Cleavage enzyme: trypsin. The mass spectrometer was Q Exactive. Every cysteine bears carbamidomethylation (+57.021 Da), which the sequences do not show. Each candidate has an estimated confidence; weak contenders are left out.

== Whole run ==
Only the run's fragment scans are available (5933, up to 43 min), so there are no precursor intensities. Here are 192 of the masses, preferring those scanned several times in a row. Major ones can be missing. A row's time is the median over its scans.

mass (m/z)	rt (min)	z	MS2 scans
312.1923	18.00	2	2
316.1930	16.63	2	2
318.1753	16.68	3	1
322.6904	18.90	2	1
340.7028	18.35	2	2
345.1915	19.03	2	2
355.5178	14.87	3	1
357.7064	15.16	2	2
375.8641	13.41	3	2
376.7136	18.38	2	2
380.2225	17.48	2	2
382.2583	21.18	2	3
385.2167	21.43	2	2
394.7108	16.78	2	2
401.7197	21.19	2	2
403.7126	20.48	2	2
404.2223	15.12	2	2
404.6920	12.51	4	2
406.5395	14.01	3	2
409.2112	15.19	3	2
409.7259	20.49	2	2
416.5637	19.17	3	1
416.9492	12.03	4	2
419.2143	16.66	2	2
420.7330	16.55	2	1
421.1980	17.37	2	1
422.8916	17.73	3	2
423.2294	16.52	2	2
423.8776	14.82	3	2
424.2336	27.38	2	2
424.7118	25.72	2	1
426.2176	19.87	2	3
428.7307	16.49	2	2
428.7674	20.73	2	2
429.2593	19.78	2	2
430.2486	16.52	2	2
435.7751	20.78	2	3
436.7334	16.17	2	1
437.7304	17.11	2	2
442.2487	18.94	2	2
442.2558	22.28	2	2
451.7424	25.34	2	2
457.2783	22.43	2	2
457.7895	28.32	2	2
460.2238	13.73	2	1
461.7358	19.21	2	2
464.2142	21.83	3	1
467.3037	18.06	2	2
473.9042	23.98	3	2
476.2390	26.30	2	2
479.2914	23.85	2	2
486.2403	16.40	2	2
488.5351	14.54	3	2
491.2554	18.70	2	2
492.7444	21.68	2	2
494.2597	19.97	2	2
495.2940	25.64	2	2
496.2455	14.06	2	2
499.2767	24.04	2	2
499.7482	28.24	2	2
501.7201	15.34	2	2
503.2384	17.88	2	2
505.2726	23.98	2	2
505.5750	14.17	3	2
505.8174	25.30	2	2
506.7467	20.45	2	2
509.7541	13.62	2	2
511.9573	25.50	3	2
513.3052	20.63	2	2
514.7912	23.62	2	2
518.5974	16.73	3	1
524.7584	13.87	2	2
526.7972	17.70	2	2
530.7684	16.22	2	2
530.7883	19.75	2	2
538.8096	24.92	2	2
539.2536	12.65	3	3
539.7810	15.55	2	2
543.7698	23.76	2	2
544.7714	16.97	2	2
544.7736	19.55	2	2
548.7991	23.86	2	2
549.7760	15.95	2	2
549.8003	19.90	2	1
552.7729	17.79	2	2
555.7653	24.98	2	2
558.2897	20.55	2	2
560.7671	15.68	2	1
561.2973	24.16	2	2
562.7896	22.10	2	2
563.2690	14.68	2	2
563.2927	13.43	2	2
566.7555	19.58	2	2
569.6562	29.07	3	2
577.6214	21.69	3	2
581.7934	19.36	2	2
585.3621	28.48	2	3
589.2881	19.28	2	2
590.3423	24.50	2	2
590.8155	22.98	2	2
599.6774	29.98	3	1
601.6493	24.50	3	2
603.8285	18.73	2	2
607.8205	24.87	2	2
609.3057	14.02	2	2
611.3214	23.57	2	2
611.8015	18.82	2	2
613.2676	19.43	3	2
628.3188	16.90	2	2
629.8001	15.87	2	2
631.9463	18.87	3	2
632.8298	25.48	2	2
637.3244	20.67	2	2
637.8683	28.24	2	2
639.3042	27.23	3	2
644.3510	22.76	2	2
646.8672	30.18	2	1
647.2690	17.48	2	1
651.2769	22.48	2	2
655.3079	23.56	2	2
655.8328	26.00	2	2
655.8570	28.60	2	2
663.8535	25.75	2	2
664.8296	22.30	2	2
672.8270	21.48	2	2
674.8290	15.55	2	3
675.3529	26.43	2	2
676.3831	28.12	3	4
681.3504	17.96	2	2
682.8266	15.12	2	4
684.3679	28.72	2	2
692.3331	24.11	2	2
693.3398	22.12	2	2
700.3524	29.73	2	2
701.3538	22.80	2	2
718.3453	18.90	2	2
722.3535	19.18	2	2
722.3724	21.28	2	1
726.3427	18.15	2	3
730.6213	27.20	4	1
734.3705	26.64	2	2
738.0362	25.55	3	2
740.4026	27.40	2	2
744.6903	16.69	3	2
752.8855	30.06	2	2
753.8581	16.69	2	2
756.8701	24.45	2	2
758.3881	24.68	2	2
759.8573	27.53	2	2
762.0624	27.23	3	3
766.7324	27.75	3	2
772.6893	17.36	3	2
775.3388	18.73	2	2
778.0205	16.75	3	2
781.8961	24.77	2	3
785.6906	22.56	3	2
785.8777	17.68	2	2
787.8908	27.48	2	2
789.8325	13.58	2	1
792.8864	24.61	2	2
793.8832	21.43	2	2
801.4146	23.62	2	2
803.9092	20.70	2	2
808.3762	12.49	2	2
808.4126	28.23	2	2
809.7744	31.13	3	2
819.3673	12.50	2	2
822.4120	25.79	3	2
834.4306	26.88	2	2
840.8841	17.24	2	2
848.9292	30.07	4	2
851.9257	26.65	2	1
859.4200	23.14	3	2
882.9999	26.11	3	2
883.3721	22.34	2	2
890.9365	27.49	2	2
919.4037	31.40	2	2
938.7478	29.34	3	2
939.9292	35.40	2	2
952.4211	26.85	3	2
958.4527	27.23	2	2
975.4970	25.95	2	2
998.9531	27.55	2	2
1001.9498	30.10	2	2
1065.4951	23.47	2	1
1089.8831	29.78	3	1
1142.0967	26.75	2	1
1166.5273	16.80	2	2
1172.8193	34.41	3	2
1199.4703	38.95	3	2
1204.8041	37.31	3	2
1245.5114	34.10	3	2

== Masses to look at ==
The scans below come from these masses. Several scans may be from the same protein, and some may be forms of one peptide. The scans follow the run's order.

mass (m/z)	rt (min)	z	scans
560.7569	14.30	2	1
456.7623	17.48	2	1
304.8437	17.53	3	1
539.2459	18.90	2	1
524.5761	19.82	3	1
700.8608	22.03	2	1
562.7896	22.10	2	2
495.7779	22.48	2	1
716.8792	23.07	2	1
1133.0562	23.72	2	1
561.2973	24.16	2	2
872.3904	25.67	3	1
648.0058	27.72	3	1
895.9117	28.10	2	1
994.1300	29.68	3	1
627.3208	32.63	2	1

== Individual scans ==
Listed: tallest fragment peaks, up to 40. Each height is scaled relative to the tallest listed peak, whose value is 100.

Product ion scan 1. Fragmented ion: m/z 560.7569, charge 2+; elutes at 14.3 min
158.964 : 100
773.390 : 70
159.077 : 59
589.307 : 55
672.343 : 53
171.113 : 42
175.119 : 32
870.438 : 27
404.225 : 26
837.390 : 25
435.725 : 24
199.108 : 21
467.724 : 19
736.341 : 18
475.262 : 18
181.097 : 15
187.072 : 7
Ion assignments:
175.119  y1
404.225  y3
475.262  y4
589.307  y5
736.341  y6
837.390  y7
467.724  y8 2+
187.072  b2
672.343  y6-CH4SO
773.390  y7-CH4SO
870.438  y8-CH4SO
435.725  y8-CH4SO 2+
159.077  a2
171.113  int(PT-CO)
181.097  int(PT-H2O)
199.108  int(PT)
Possible peptides:
1) DAPTM[Oxidation]NATQR (99%)

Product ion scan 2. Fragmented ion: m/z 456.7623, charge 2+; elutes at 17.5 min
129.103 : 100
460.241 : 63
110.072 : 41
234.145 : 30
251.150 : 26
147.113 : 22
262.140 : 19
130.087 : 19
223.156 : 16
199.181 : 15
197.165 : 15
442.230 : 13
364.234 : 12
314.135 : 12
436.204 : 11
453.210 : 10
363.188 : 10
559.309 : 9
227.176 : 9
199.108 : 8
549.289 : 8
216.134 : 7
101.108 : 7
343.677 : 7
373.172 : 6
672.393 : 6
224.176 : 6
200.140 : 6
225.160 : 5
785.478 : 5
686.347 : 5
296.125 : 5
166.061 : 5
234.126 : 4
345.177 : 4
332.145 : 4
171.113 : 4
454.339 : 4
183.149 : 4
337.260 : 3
Ion assignments:
147.113  y1
234.145  y2
436.204  y4
549.289  y5
686.347  y6
343.677  y6 2+
227.176  b2
364.234  b3
129.103  y1-H2O
130.087  y1-NH3
216.134  y2-H2O
332.145  y3-NH3
199.181  a2
453.210  int(HLSD)
101.108  imm K
110.072  imm H
Possible peptides:
1) ILHLSDSK (99%)
Probably co-isolated: KLIVPTDK [z=2] - y2 262.140, y3 363.188, b4 454.339, y4 460.241, y5 559.309, y6 672.393, y7 785.478

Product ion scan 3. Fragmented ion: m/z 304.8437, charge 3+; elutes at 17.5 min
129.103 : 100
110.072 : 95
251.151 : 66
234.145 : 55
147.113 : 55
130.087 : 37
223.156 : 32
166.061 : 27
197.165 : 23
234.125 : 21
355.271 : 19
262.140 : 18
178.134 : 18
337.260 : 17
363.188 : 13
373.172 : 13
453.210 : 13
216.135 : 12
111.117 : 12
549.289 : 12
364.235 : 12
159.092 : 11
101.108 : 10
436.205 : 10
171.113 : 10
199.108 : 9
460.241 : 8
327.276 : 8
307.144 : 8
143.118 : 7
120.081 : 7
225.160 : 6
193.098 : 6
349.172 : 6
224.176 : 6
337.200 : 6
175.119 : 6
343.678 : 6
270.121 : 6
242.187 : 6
The same neutral mass as scan 2, in a different charge state and at about the same time. The peaks in common include that scan's b3, y1, y2, y4, y5 and y6 2+.
Ion assignments:
147.113  y1
234.145  y2
349.172  y3
436.205  y4
549.289  y5
343.678  y6 2+
364.235  b3
129.103  y1-H2O
130.087  y1-NH3
216.135  y2-H2O
453.210  int(HLSD)
101.108  imm K
110.072  imm H
Possible peptides:
1) ILHLSDSK (99%)

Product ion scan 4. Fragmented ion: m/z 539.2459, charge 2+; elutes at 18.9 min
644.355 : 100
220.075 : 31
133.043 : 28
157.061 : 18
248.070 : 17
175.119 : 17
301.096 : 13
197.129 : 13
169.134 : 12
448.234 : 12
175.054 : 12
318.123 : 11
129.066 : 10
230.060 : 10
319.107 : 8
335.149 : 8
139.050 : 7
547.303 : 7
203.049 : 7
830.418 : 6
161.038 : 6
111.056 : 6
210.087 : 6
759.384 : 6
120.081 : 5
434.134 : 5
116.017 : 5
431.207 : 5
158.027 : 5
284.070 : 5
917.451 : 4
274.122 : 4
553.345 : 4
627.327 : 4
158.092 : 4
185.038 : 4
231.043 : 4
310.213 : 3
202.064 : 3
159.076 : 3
Ion assignments:
175.119  y1
335.149  y2
448.234  y3
547.303  y4
644.355  y5
759.384  y6
830.418  y7
917.451  y8
248.070  b2
319.107  b3
434.134  b4
158.092  y1-NH3
318.123  y2-NH3
431.207  y3-NH3
627.327  y5-NH3
230.060  b2-H2O
301.096  b3-H2O
133.043  a1
220.075  a2
159.076  int(SA)
169.134  int(PV-CO)
197.129  int(PV)
274.122  int(LC)
310.213  int(PVL)
Possible peptides:
1) CSADPVLCR (99%)

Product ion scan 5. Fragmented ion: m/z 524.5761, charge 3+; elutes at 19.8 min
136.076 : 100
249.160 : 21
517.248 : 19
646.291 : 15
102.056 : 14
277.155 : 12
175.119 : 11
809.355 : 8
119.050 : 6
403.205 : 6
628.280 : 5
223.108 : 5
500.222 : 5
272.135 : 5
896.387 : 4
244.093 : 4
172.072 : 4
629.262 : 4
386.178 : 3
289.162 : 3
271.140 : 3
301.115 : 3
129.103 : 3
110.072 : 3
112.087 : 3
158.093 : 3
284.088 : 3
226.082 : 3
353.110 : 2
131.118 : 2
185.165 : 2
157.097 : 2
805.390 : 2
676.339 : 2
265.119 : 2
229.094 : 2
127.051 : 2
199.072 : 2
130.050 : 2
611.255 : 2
Ion assignments:
175.119  y1
289.162  y2
403.205  y3
517.248  y4
646.291  y5
809.355  y6
896.387  y7
277.155  b2
158.093  y1-NH3
272.135  y2-NH3
386.178  y3-NH3
500.222  y4-NH3
628.280  y5-H2O
629.262  y5-NH3
249.160  a2
129.103  int(VG-CO)
157.097  int(VG)
172.072  int(GN)
226.082  int(NE-H2O)
229.094  int(NN)
244.093  int(NE)
271.140  int(VGN)
301.115  int(GNE)
102.056  imm E
112.087  imm R-NH3
136.076  imm Y
Possible peptides:
1) YLVGNESYENNNR (99%)

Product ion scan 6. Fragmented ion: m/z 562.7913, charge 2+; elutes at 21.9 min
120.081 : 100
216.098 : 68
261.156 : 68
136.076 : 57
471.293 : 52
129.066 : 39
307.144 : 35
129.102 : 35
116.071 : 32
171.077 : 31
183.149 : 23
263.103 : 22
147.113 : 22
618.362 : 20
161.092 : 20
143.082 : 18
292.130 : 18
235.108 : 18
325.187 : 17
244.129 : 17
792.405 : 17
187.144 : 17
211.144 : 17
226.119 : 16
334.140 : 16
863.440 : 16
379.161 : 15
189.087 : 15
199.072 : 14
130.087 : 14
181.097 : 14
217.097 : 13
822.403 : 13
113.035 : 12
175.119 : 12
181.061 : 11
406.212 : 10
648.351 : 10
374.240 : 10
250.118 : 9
Ion assignments:
147.113  y1
261.156  y2
374.240  y3
471.293  y4
618.362  y5
216.098  b2
379.161  b3
129.102  y1-H2O
130.087  y1-NH3
244.129  y2-NH3
199.072  b2-NH3
183.149  int(PI-CO)
211.144  int(PI)
292.130  int(YQ)
325.187  int(PIN)
120.081  imm F
136.076  imm Y
Possible peptides:
1) TNYQFPINK (99%)

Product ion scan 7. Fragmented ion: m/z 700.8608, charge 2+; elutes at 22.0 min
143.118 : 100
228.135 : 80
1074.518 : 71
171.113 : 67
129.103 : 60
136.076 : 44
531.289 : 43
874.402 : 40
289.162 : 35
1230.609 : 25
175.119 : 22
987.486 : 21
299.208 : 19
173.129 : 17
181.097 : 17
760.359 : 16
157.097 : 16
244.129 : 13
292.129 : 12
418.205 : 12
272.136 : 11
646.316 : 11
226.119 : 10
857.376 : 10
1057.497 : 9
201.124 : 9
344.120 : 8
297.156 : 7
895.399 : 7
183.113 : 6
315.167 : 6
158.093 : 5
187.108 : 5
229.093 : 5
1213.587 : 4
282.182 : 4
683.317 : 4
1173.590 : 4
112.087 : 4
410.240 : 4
Ion assignments:
175.119  y1
289.162  y2
418.205  y3
531.289  y4
646.316  y5
760.359  y6
874.402  y7
987.486  y8
1074.518  y9
1173.590  y10
1230.609  y11
171.113  b2
228.135  b3
158.093  y1-NH3
272.136  y2-NH3
857.376  y7-NH3
1057.497  y9-NH3
1213.587  y11-NH3
143.118  a2
129.103  int(VG-CO)
157.097  int(VG)
173.129  int(SL-CO)
183.113  int(SL-H2O)
187.108  int(VS)
201.124  int(SL)
226.119  int(GVS-H2O)
229.093  int(NN)
244.129  int(GVS)
297.156  int(SLN-H2O)
315.167  int(SLN)
344.120  int(NND)
112.087  imm R-NH3
Possible peptides:
1) AVGVSLNNDLENR (99%)

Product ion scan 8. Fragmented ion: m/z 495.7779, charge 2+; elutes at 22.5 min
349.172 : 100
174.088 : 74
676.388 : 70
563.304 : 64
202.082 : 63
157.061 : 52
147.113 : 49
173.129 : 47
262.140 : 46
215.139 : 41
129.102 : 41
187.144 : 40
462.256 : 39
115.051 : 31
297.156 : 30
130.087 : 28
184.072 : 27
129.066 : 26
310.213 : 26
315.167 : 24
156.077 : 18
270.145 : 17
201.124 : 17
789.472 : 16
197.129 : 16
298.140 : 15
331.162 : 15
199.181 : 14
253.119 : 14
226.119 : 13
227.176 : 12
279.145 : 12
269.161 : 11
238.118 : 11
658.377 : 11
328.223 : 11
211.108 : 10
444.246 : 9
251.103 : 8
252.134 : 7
Ion assignments:
147.113  y1
262.140  y2
349.172  y3
462.256  y4
563.304  y5
676.388  y6
789.472  y7
202.082  b2
315.167  b3
129.102  y1-H2O
130.087  y1-NH3
331.162  y3-H2O
444.246  y4-H2O
658.377  y6-H2O
184.072  b2-H2O
297.156  b3-H2O
298.140  b3-NH3
174.088  a2
173.129  int(SI-CO)
187.144  int(LT-CO)
197.129  int(LT-H2O)
199.181  int(IL-CO)
201.124  int(SI)
215.139  int(LT)
227.176  int(IL)
310.213  int(ILT-H2O)
328.223  int(ILT)
Possible peptides:
1) NSILTLSDK (99%)

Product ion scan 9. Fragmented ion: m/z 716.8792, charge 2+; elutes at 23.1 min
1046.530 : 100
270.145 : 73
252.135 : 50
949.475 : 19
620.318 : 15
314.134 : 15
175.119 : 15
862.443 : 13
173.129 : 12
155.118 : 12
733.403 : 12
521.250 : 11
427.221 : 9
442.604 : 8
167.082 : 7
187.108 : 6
Ion assignments:
175.119  y1
521.250  y4
620.318  y5
733.403  y6
862.443  y7
949.475  y8
1046.530  y9
187.108  b2
270.145  b3-H2O
314.134  int(PSE)
427.221  int(PSEI)
Possible peptides:
1) VSTVPSEIVMQSR (99%)

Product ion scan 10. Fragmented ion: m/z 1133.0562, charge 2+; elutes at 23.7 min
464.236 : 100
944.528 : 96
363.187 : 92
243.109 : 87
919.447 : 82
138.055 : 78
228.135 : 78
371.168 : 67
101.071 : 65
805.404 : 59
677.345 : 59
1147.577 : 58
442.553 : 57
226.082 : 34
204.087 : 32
Ion assignments:
363.187  y3
464.236  y4
677.345  y6
805.404  y8
919.447  y9
228.135  b2
243.109  int(NQ)
371.168  int(NQGA)
101.071  imm Q
Possible peptides:
1) INQGASFSSNINLNGANVTSEK (90%)

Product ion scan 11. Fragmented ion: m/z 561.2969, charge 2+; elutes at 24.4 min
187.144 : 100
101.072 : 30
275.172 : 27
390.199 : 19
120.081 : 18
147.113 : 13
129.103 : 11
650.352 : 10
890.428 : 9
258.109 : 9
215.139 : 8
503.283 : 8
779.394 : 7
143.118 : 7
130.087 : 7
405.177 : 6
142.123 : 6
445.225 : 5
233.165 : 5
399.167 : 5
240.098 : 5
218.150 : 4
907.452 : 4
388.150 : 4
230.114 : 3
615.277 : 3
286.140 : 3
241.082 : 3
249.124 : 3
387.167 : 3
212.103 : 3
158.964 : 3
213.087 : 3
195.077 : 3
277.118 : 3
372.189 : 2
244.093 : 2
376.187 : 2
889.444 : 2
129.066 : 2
Ion assignments:
147.113  y1
218.150  y2
275.172  y3
390.199  y4
503.283  y5
650.352  y6
779.394  y7
907.452  y8
215.139  b2
129.103  y1-H2O
130.087  y1-NH3
372.189  y4-H2O
889.444  y8-H2O
890.428  y8-NH3
445.225  y8-H2O 2+
187.144  a2
129.066  int(GA)
230.114  int(QE-CO)
240.098  int(QE-H2O)
244.093  int(DGA)
249.124  int(EF-CO)
258.109  int(QE)
277.118  int(EF)
286.140  int(IDG)
376.187  int(FID)
387.167  int(QEF-H2O)
405.177  int(QEF)
101.072  imm Q
120.081  imm F
Possible peptides:
1) TLQEFIDGAK (99%)

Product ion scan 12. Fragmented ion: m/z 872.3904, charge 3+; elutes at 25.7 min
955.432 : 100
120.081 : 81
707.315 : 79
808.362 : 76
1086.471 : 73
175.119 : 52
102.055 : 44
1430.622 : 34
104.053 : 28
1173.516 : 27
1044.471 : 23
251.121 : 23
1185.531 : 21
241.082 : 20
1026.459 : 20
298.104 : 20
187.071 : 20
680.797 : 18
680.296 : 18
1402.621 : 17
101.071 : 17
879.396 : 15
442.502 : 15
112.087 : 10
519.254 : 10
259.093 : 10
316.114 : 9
Ion assignments:
175.119  y1
519.254  y4
707.315  y6
808.362  y7
955.432  y8
1086.471  y9
1185.531  y10
1044.471  b9
1173.516  b10
680.296  b12 2+
1430.622  b13
251.121  y4-H2O 2+
879.396  b8-H2O
1026.459  b9-H2O
102.055  a1
1402.621  a13
187.071  int(EG)
241.082  int(EE-H2O)
259.093  int(EE)
298.104  int(EEG-H2O)
316.114  int(EEG)
101.071  imm Q
104.053  imm M
112.087  imm R-NH3
120.081  imm F
680.797  b12 2+ 13C
Possible peptides:
1) EAQERPEGFEEGAVMFTGMNTER (90%)

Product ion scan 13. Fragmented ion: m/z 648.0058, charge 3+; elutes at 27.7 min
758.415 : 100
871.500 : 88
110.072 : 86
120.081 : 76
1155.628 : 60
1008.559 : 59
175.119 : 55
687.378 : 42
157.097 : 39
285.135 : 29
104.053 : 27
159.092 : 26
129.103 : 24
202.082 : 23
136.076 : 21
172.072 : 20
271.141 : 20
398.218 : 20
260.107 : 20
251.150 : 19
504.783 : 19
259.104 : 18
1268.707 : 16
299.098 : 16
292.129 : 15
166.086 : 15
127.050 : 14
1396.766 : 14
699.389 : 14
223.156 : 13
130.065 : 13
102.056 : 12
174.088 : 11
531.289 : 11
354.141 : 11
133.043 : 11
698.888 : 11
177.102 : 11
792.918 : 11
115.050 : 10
Ion assignments:
175.119  y1
531.289  y4
687.378  y6
758.415  y7
871.500  y8
1008.559  y9
504.783  y9 2+
1155.628  y10
1268.707  y11
1396.766  y13
698.888  y13 2+
792.918  y15 2+
157.097  b2
271.141  b3
129.103  a2
172.072  int(GN)
174.088  int(NS-CO)
202.082  int(NS)
223.156  int(HL-CO)
251.150  int(HL)
259.104  int(GNS)
260.107  int(MGA)
285.135  int(FH)
398.218  int(IFH)
102.056  imm E
104.053  imm M
110.072  imm H
120.081  imm F
699.389  y13 2+ 13C
Possible peptides:
1) VGNSGMGAIFHLAGVNIER (99%)

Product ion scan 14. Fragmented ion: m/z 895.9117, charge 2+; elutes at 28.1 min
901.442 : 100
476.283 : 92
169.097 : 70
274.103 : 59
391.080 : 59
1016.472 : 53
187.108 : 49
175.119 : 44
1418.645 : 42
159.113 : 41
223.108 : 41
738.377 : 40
Ion assignments:
175.119  y1
476.283  y4
738.377  y6
901.442  y7
1016.472  y8
1418.645  y12
187.108  b2
169.097  b2-H2O
159.113  a2
274.103  int(SAD)
Possible peptides:
1) VSADSSDLDYFN[Deamidated]TLSR (90%)

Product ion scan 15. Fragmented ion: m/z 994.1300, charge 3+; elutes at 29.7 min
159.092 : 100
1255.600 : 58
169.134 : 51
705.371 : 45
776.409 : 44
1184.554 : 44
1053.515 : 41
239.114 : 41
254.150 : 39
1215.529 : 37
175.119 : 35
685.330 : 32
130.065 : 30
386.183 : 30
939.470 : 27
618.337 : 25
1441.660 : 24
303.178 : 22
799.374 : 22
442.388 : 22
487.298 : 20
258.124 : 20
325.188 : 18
Ion assignments:
175.119  y1
303.178  y2
487.298  y4
618.337  y5
705.371  y6
776.409  y7
939.470  y8
1053.515  y9
1184.554  y10
1255.600  y11
1441.660  y12
239.114  b2
386.183  b3
685.330  b6
799.374  b7
1215.529  b11
254.150  int(PVG)
258.124  int(AW)
325.188  int(PVGA)
159.092  imm W
Possible peptides:
1) THFEGINAESEPVGAWAMNYASMAIQR (99%)

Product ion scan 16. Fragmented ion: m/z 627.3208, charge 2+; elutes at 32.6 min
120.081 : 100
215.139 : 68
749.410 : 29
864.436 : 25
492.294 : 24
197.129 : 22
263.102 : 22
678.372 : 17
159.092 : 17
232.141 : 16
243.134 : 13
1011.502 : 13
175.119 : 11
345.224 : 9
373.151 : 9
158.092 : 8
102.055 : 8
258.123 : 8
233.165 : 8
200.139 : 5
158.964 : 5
Ion assignments:
175.119  y1
232.141  y2
345.224  y3
492.294  y4
678.372  y5
749.410  y6
864.436  y7
1011.502  y8
243.134  b2
158.092  y1-NH3
102.055  a1
215.139  a2
258.123  int(AW)
263.102  int(FD)
373.151  int(DAW)
120.081  imm F
159.092  imm W
Possible peptides:
1) ELFDAWFIGR (99%)

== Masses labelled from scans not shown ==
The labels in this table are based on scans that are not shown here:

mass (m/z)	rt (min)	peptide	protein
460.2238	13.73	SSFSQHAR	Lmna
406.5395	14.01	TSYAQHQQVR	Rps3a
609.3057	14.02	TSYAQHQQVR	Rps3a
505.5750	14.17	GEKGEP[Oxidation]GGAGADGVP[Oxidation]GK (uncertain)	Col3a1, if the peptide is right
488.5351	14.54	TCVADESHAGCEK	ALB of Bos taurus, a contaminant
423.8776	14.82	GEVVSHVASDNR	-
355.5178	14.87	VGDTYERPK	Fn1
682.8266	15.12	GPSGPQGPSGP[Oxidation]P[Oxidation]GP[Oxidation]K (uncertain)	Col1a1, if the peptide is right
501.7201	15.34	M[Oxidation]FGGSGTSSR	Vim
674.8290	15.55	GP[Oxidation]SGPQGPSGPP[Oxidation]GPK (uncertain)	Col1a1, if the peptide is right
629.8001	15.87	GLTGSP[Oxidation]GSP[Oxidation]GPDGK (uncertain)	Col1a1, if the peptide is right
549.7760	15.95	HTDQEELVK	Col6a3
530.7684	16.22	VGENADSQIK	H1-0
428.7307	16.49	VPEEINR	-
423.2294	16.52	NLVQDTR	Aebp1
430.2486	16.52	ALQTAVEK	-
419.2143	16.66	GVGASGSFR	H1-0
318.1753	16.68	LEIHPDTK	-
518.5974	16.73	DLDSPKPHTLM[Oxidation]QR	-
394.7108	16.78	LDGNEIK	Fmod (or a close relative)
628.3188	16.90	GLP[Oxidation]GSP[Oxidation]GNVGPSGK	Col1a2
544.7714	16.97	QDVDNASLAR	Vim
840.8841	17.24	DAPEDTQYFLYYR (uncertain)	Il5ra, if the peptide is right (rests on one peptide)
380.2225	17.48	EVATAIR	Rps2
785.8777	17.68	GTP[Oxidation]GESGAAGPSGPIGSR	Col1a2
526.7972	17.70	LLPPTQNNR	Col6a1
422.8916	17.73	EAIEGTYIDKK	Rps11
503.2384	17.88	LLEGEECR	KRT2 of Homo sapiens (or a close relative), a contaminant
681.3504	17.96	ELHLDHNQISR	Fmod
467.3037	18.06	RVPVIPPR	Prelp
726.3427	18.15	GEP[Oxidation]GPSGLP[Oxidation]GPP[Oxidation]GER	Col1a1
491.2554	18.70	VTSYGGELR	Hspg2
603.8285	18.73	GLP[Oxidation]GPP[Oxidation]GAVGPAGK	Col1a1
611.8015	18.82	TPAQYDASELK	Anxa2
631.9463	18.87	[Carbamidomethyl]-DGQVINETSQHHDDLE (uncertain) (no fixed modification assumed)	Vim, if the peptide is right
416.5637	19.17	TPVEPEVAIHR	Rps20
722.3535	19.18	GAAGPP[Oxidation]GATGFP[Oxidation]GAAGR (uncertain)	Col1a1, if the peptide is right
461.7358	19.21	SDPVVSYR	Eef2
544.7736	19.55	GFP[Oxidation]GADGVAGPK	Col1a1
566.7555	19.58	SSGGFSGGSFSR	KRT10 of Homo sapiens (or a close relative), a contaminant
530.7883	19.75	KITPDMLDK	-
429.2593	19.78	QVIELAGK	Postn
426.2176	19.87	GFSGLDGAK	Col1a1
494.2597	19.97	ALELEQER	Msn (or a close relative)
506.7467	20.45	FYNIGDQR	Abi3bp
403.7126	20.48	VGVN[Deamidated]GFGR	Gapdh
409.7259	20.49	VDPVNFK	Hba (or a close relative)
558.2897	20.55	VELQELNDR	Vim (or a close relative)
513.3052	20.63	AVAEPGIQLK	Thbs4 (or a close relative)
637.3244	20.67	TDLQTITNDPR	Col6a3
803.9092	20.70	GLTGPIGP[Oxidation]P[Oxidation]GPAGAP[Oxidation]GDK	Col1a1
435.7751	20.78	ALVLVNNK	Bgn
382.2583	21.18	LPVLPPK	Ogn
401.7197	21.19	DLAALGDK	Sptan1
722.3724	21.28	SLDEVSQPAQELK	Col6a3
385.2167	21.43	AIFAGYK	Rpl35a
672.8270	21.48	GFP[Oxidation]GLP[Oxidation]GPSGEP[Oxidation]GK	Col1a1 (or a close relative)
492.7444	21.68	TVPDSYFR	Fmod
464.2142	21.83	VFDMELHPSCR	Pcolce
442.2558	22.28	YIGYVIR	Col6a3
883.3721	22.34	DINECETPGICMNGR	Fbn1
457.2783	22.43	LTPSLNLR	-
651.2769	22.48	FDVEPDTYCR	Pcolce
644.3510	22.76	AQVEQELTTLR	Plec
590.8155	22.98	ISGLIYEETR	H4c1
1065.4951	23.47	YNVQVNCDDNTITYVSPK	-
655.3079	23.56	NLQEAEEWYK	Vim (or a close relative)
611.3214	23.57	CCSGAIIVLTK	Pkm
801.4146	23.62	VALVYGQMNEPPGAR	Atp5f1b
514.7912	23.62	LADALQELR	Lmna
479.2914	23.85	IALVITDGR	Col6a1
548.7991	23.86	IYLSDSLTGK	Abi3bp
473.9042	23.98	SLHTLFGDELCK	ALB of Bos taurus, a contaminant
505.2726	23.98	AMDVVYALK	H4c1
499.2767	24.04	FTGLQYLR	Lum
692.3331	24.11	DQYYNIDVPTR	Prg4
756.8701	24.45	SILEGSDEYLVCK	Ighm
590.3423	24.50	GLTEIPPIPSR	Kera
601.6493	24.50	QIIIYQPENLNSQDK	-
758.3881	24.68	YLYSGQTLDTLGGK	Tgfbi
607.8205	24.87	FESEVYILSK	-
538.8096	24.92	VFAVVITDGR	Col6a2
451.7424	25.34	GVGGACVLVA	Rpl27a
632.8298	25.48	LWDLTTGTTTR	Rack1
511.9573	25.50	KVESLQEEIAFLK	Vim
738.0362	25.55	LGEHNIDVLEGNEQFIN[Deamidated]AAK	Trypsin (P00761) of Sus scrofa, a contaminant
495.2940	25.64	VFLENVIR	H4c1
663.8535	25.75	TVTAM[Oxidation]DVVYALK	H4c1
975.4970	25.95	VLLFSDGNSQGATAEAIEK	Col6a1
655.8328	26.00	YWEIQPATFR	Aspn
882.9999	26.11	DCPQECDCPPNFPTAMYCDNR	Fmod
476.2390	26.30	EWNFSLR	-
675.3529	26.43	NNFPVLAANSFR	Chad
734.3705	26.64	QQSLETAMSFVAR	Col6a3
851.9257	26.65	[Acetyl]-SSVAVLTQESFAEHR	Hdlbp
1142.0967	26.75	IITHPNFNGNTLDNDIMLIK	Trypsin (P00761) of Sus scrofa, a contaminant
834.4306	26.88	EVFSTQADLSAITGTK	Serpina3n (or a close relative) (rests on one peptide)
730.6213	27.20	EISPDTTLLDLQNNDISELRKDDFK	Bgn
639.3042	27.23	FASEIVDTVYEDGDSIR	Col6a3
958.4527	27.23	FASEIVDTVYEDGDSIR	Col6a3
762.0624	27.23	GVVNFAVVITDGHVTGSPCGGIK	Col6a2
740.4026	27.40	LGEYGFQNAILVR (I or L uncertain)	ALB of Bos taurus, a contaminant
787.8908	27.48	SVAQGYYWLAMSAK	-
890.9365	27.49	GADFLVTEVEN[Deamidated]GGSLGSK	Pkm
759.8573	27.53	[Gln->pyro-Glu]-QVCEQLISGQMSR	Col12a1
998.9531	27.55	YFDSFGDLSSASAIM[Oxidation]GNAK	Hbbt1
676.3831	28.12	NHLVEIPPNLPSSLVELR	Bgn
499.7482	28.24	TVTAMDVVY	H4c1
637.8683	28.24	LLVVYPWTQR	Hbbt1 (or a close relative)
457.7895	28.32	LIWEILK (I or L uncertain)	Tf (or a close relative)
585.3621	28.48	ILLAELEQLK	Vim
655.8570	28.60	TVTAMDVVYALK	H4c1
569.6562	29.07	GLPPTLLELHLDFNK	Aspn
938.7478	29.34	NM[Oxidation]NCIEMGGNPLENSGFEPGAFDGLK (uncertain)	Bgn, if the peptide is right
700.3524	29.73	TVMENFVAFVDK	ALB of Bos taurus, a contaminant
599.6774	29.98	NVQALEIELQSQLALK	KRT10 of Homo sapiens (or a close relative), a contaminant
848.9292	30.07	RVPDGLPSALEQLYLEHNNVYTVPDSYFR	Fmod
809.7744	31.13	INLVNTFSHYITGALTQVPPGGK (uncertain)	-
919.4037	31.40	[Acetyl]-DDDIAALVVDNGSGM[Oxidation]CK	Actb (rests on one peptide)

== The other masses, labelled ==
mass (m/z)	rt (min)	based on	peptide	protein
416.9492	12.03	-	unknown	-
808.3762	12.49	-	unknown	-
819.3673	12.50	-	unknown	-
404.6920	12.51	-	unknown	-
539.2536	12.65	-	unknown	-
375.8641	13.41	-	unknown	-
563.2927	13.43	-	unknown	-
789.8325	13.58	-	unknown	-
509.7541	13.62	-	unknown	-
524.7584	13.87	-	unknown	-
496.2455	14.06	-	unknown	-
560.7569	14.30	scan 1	DAPTM[Oxidation]NATQR	-
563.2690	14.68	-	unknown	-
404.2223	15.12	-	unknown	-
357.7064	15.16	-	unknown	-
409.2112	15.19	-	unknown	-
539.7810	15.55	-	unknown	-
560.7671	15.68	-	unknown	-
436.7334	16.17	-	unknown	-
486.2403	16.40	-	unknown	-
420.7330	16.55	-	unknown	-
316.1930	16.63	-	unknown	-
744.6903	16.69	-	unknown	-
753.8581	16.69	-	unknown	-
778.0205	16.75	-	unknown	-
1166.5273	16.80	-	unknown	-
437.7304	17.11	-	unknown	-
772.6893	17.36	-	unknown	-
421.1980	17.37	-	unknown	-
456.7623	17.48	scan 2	ILHLSDSK	-
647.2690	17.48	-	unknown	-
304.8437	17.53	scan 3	ILHLSDSK	-
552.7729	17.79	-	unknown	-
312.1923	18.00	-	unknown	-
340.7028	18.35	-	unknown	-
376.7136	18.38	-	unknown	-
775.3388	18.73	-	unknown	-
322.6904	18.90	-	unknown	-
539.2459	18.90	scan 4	CSADPVLCR	-
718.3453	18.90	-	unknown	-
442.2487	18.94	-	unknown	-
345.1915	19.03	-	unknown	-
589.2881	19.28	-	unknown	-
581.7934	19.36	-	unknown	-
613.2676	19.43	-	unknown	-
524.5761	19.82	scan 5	YLVGNESYENNNR	-
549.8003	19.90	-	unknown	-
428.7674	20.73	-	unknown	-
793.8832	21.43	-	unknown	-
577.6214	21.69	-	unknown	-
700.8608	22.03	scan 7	AVGVSLNNDLENR	-
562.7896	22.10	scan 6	TNYQFPINK	-
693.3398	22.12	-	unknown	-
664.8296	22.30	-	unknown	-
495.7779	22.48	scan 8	NSILTLSDK	-
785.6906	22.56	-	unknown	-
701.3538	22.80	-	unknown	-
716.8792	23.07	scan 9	VSTVPSEIVMQSR	-
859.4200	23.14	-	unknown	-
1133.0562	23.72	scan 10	INQGASFSSNINLNGANVTSEK	-
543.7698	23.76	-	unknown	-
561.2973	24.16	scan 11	TLQEFIDGAK	-
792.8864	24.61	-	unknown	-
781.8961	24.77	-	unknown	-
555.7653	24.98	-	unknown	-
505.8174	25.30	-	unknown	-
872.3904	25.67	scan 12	EAQERPEGFEEGAVMFTGMNTER	-
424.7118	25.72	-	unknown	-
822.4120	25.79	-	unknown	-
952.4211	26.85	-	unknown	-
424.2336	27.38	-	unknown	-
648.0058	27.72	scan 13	VGNSGMGAIFHLAGVNIER	-
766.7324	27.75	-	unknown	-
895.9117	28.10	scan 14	VSADSSDLDYFN[Deamidated]TLSR	-
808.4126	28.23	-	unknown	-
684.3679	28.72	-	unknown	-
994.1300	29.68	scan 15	THFEGINAESEPVGAWAMNYASMAIQR	-
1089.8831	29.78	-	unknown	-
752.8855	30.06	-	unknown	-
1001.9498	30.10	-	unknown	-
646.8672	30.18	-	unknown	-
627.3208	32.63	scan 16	ELFDAWFIGR	-
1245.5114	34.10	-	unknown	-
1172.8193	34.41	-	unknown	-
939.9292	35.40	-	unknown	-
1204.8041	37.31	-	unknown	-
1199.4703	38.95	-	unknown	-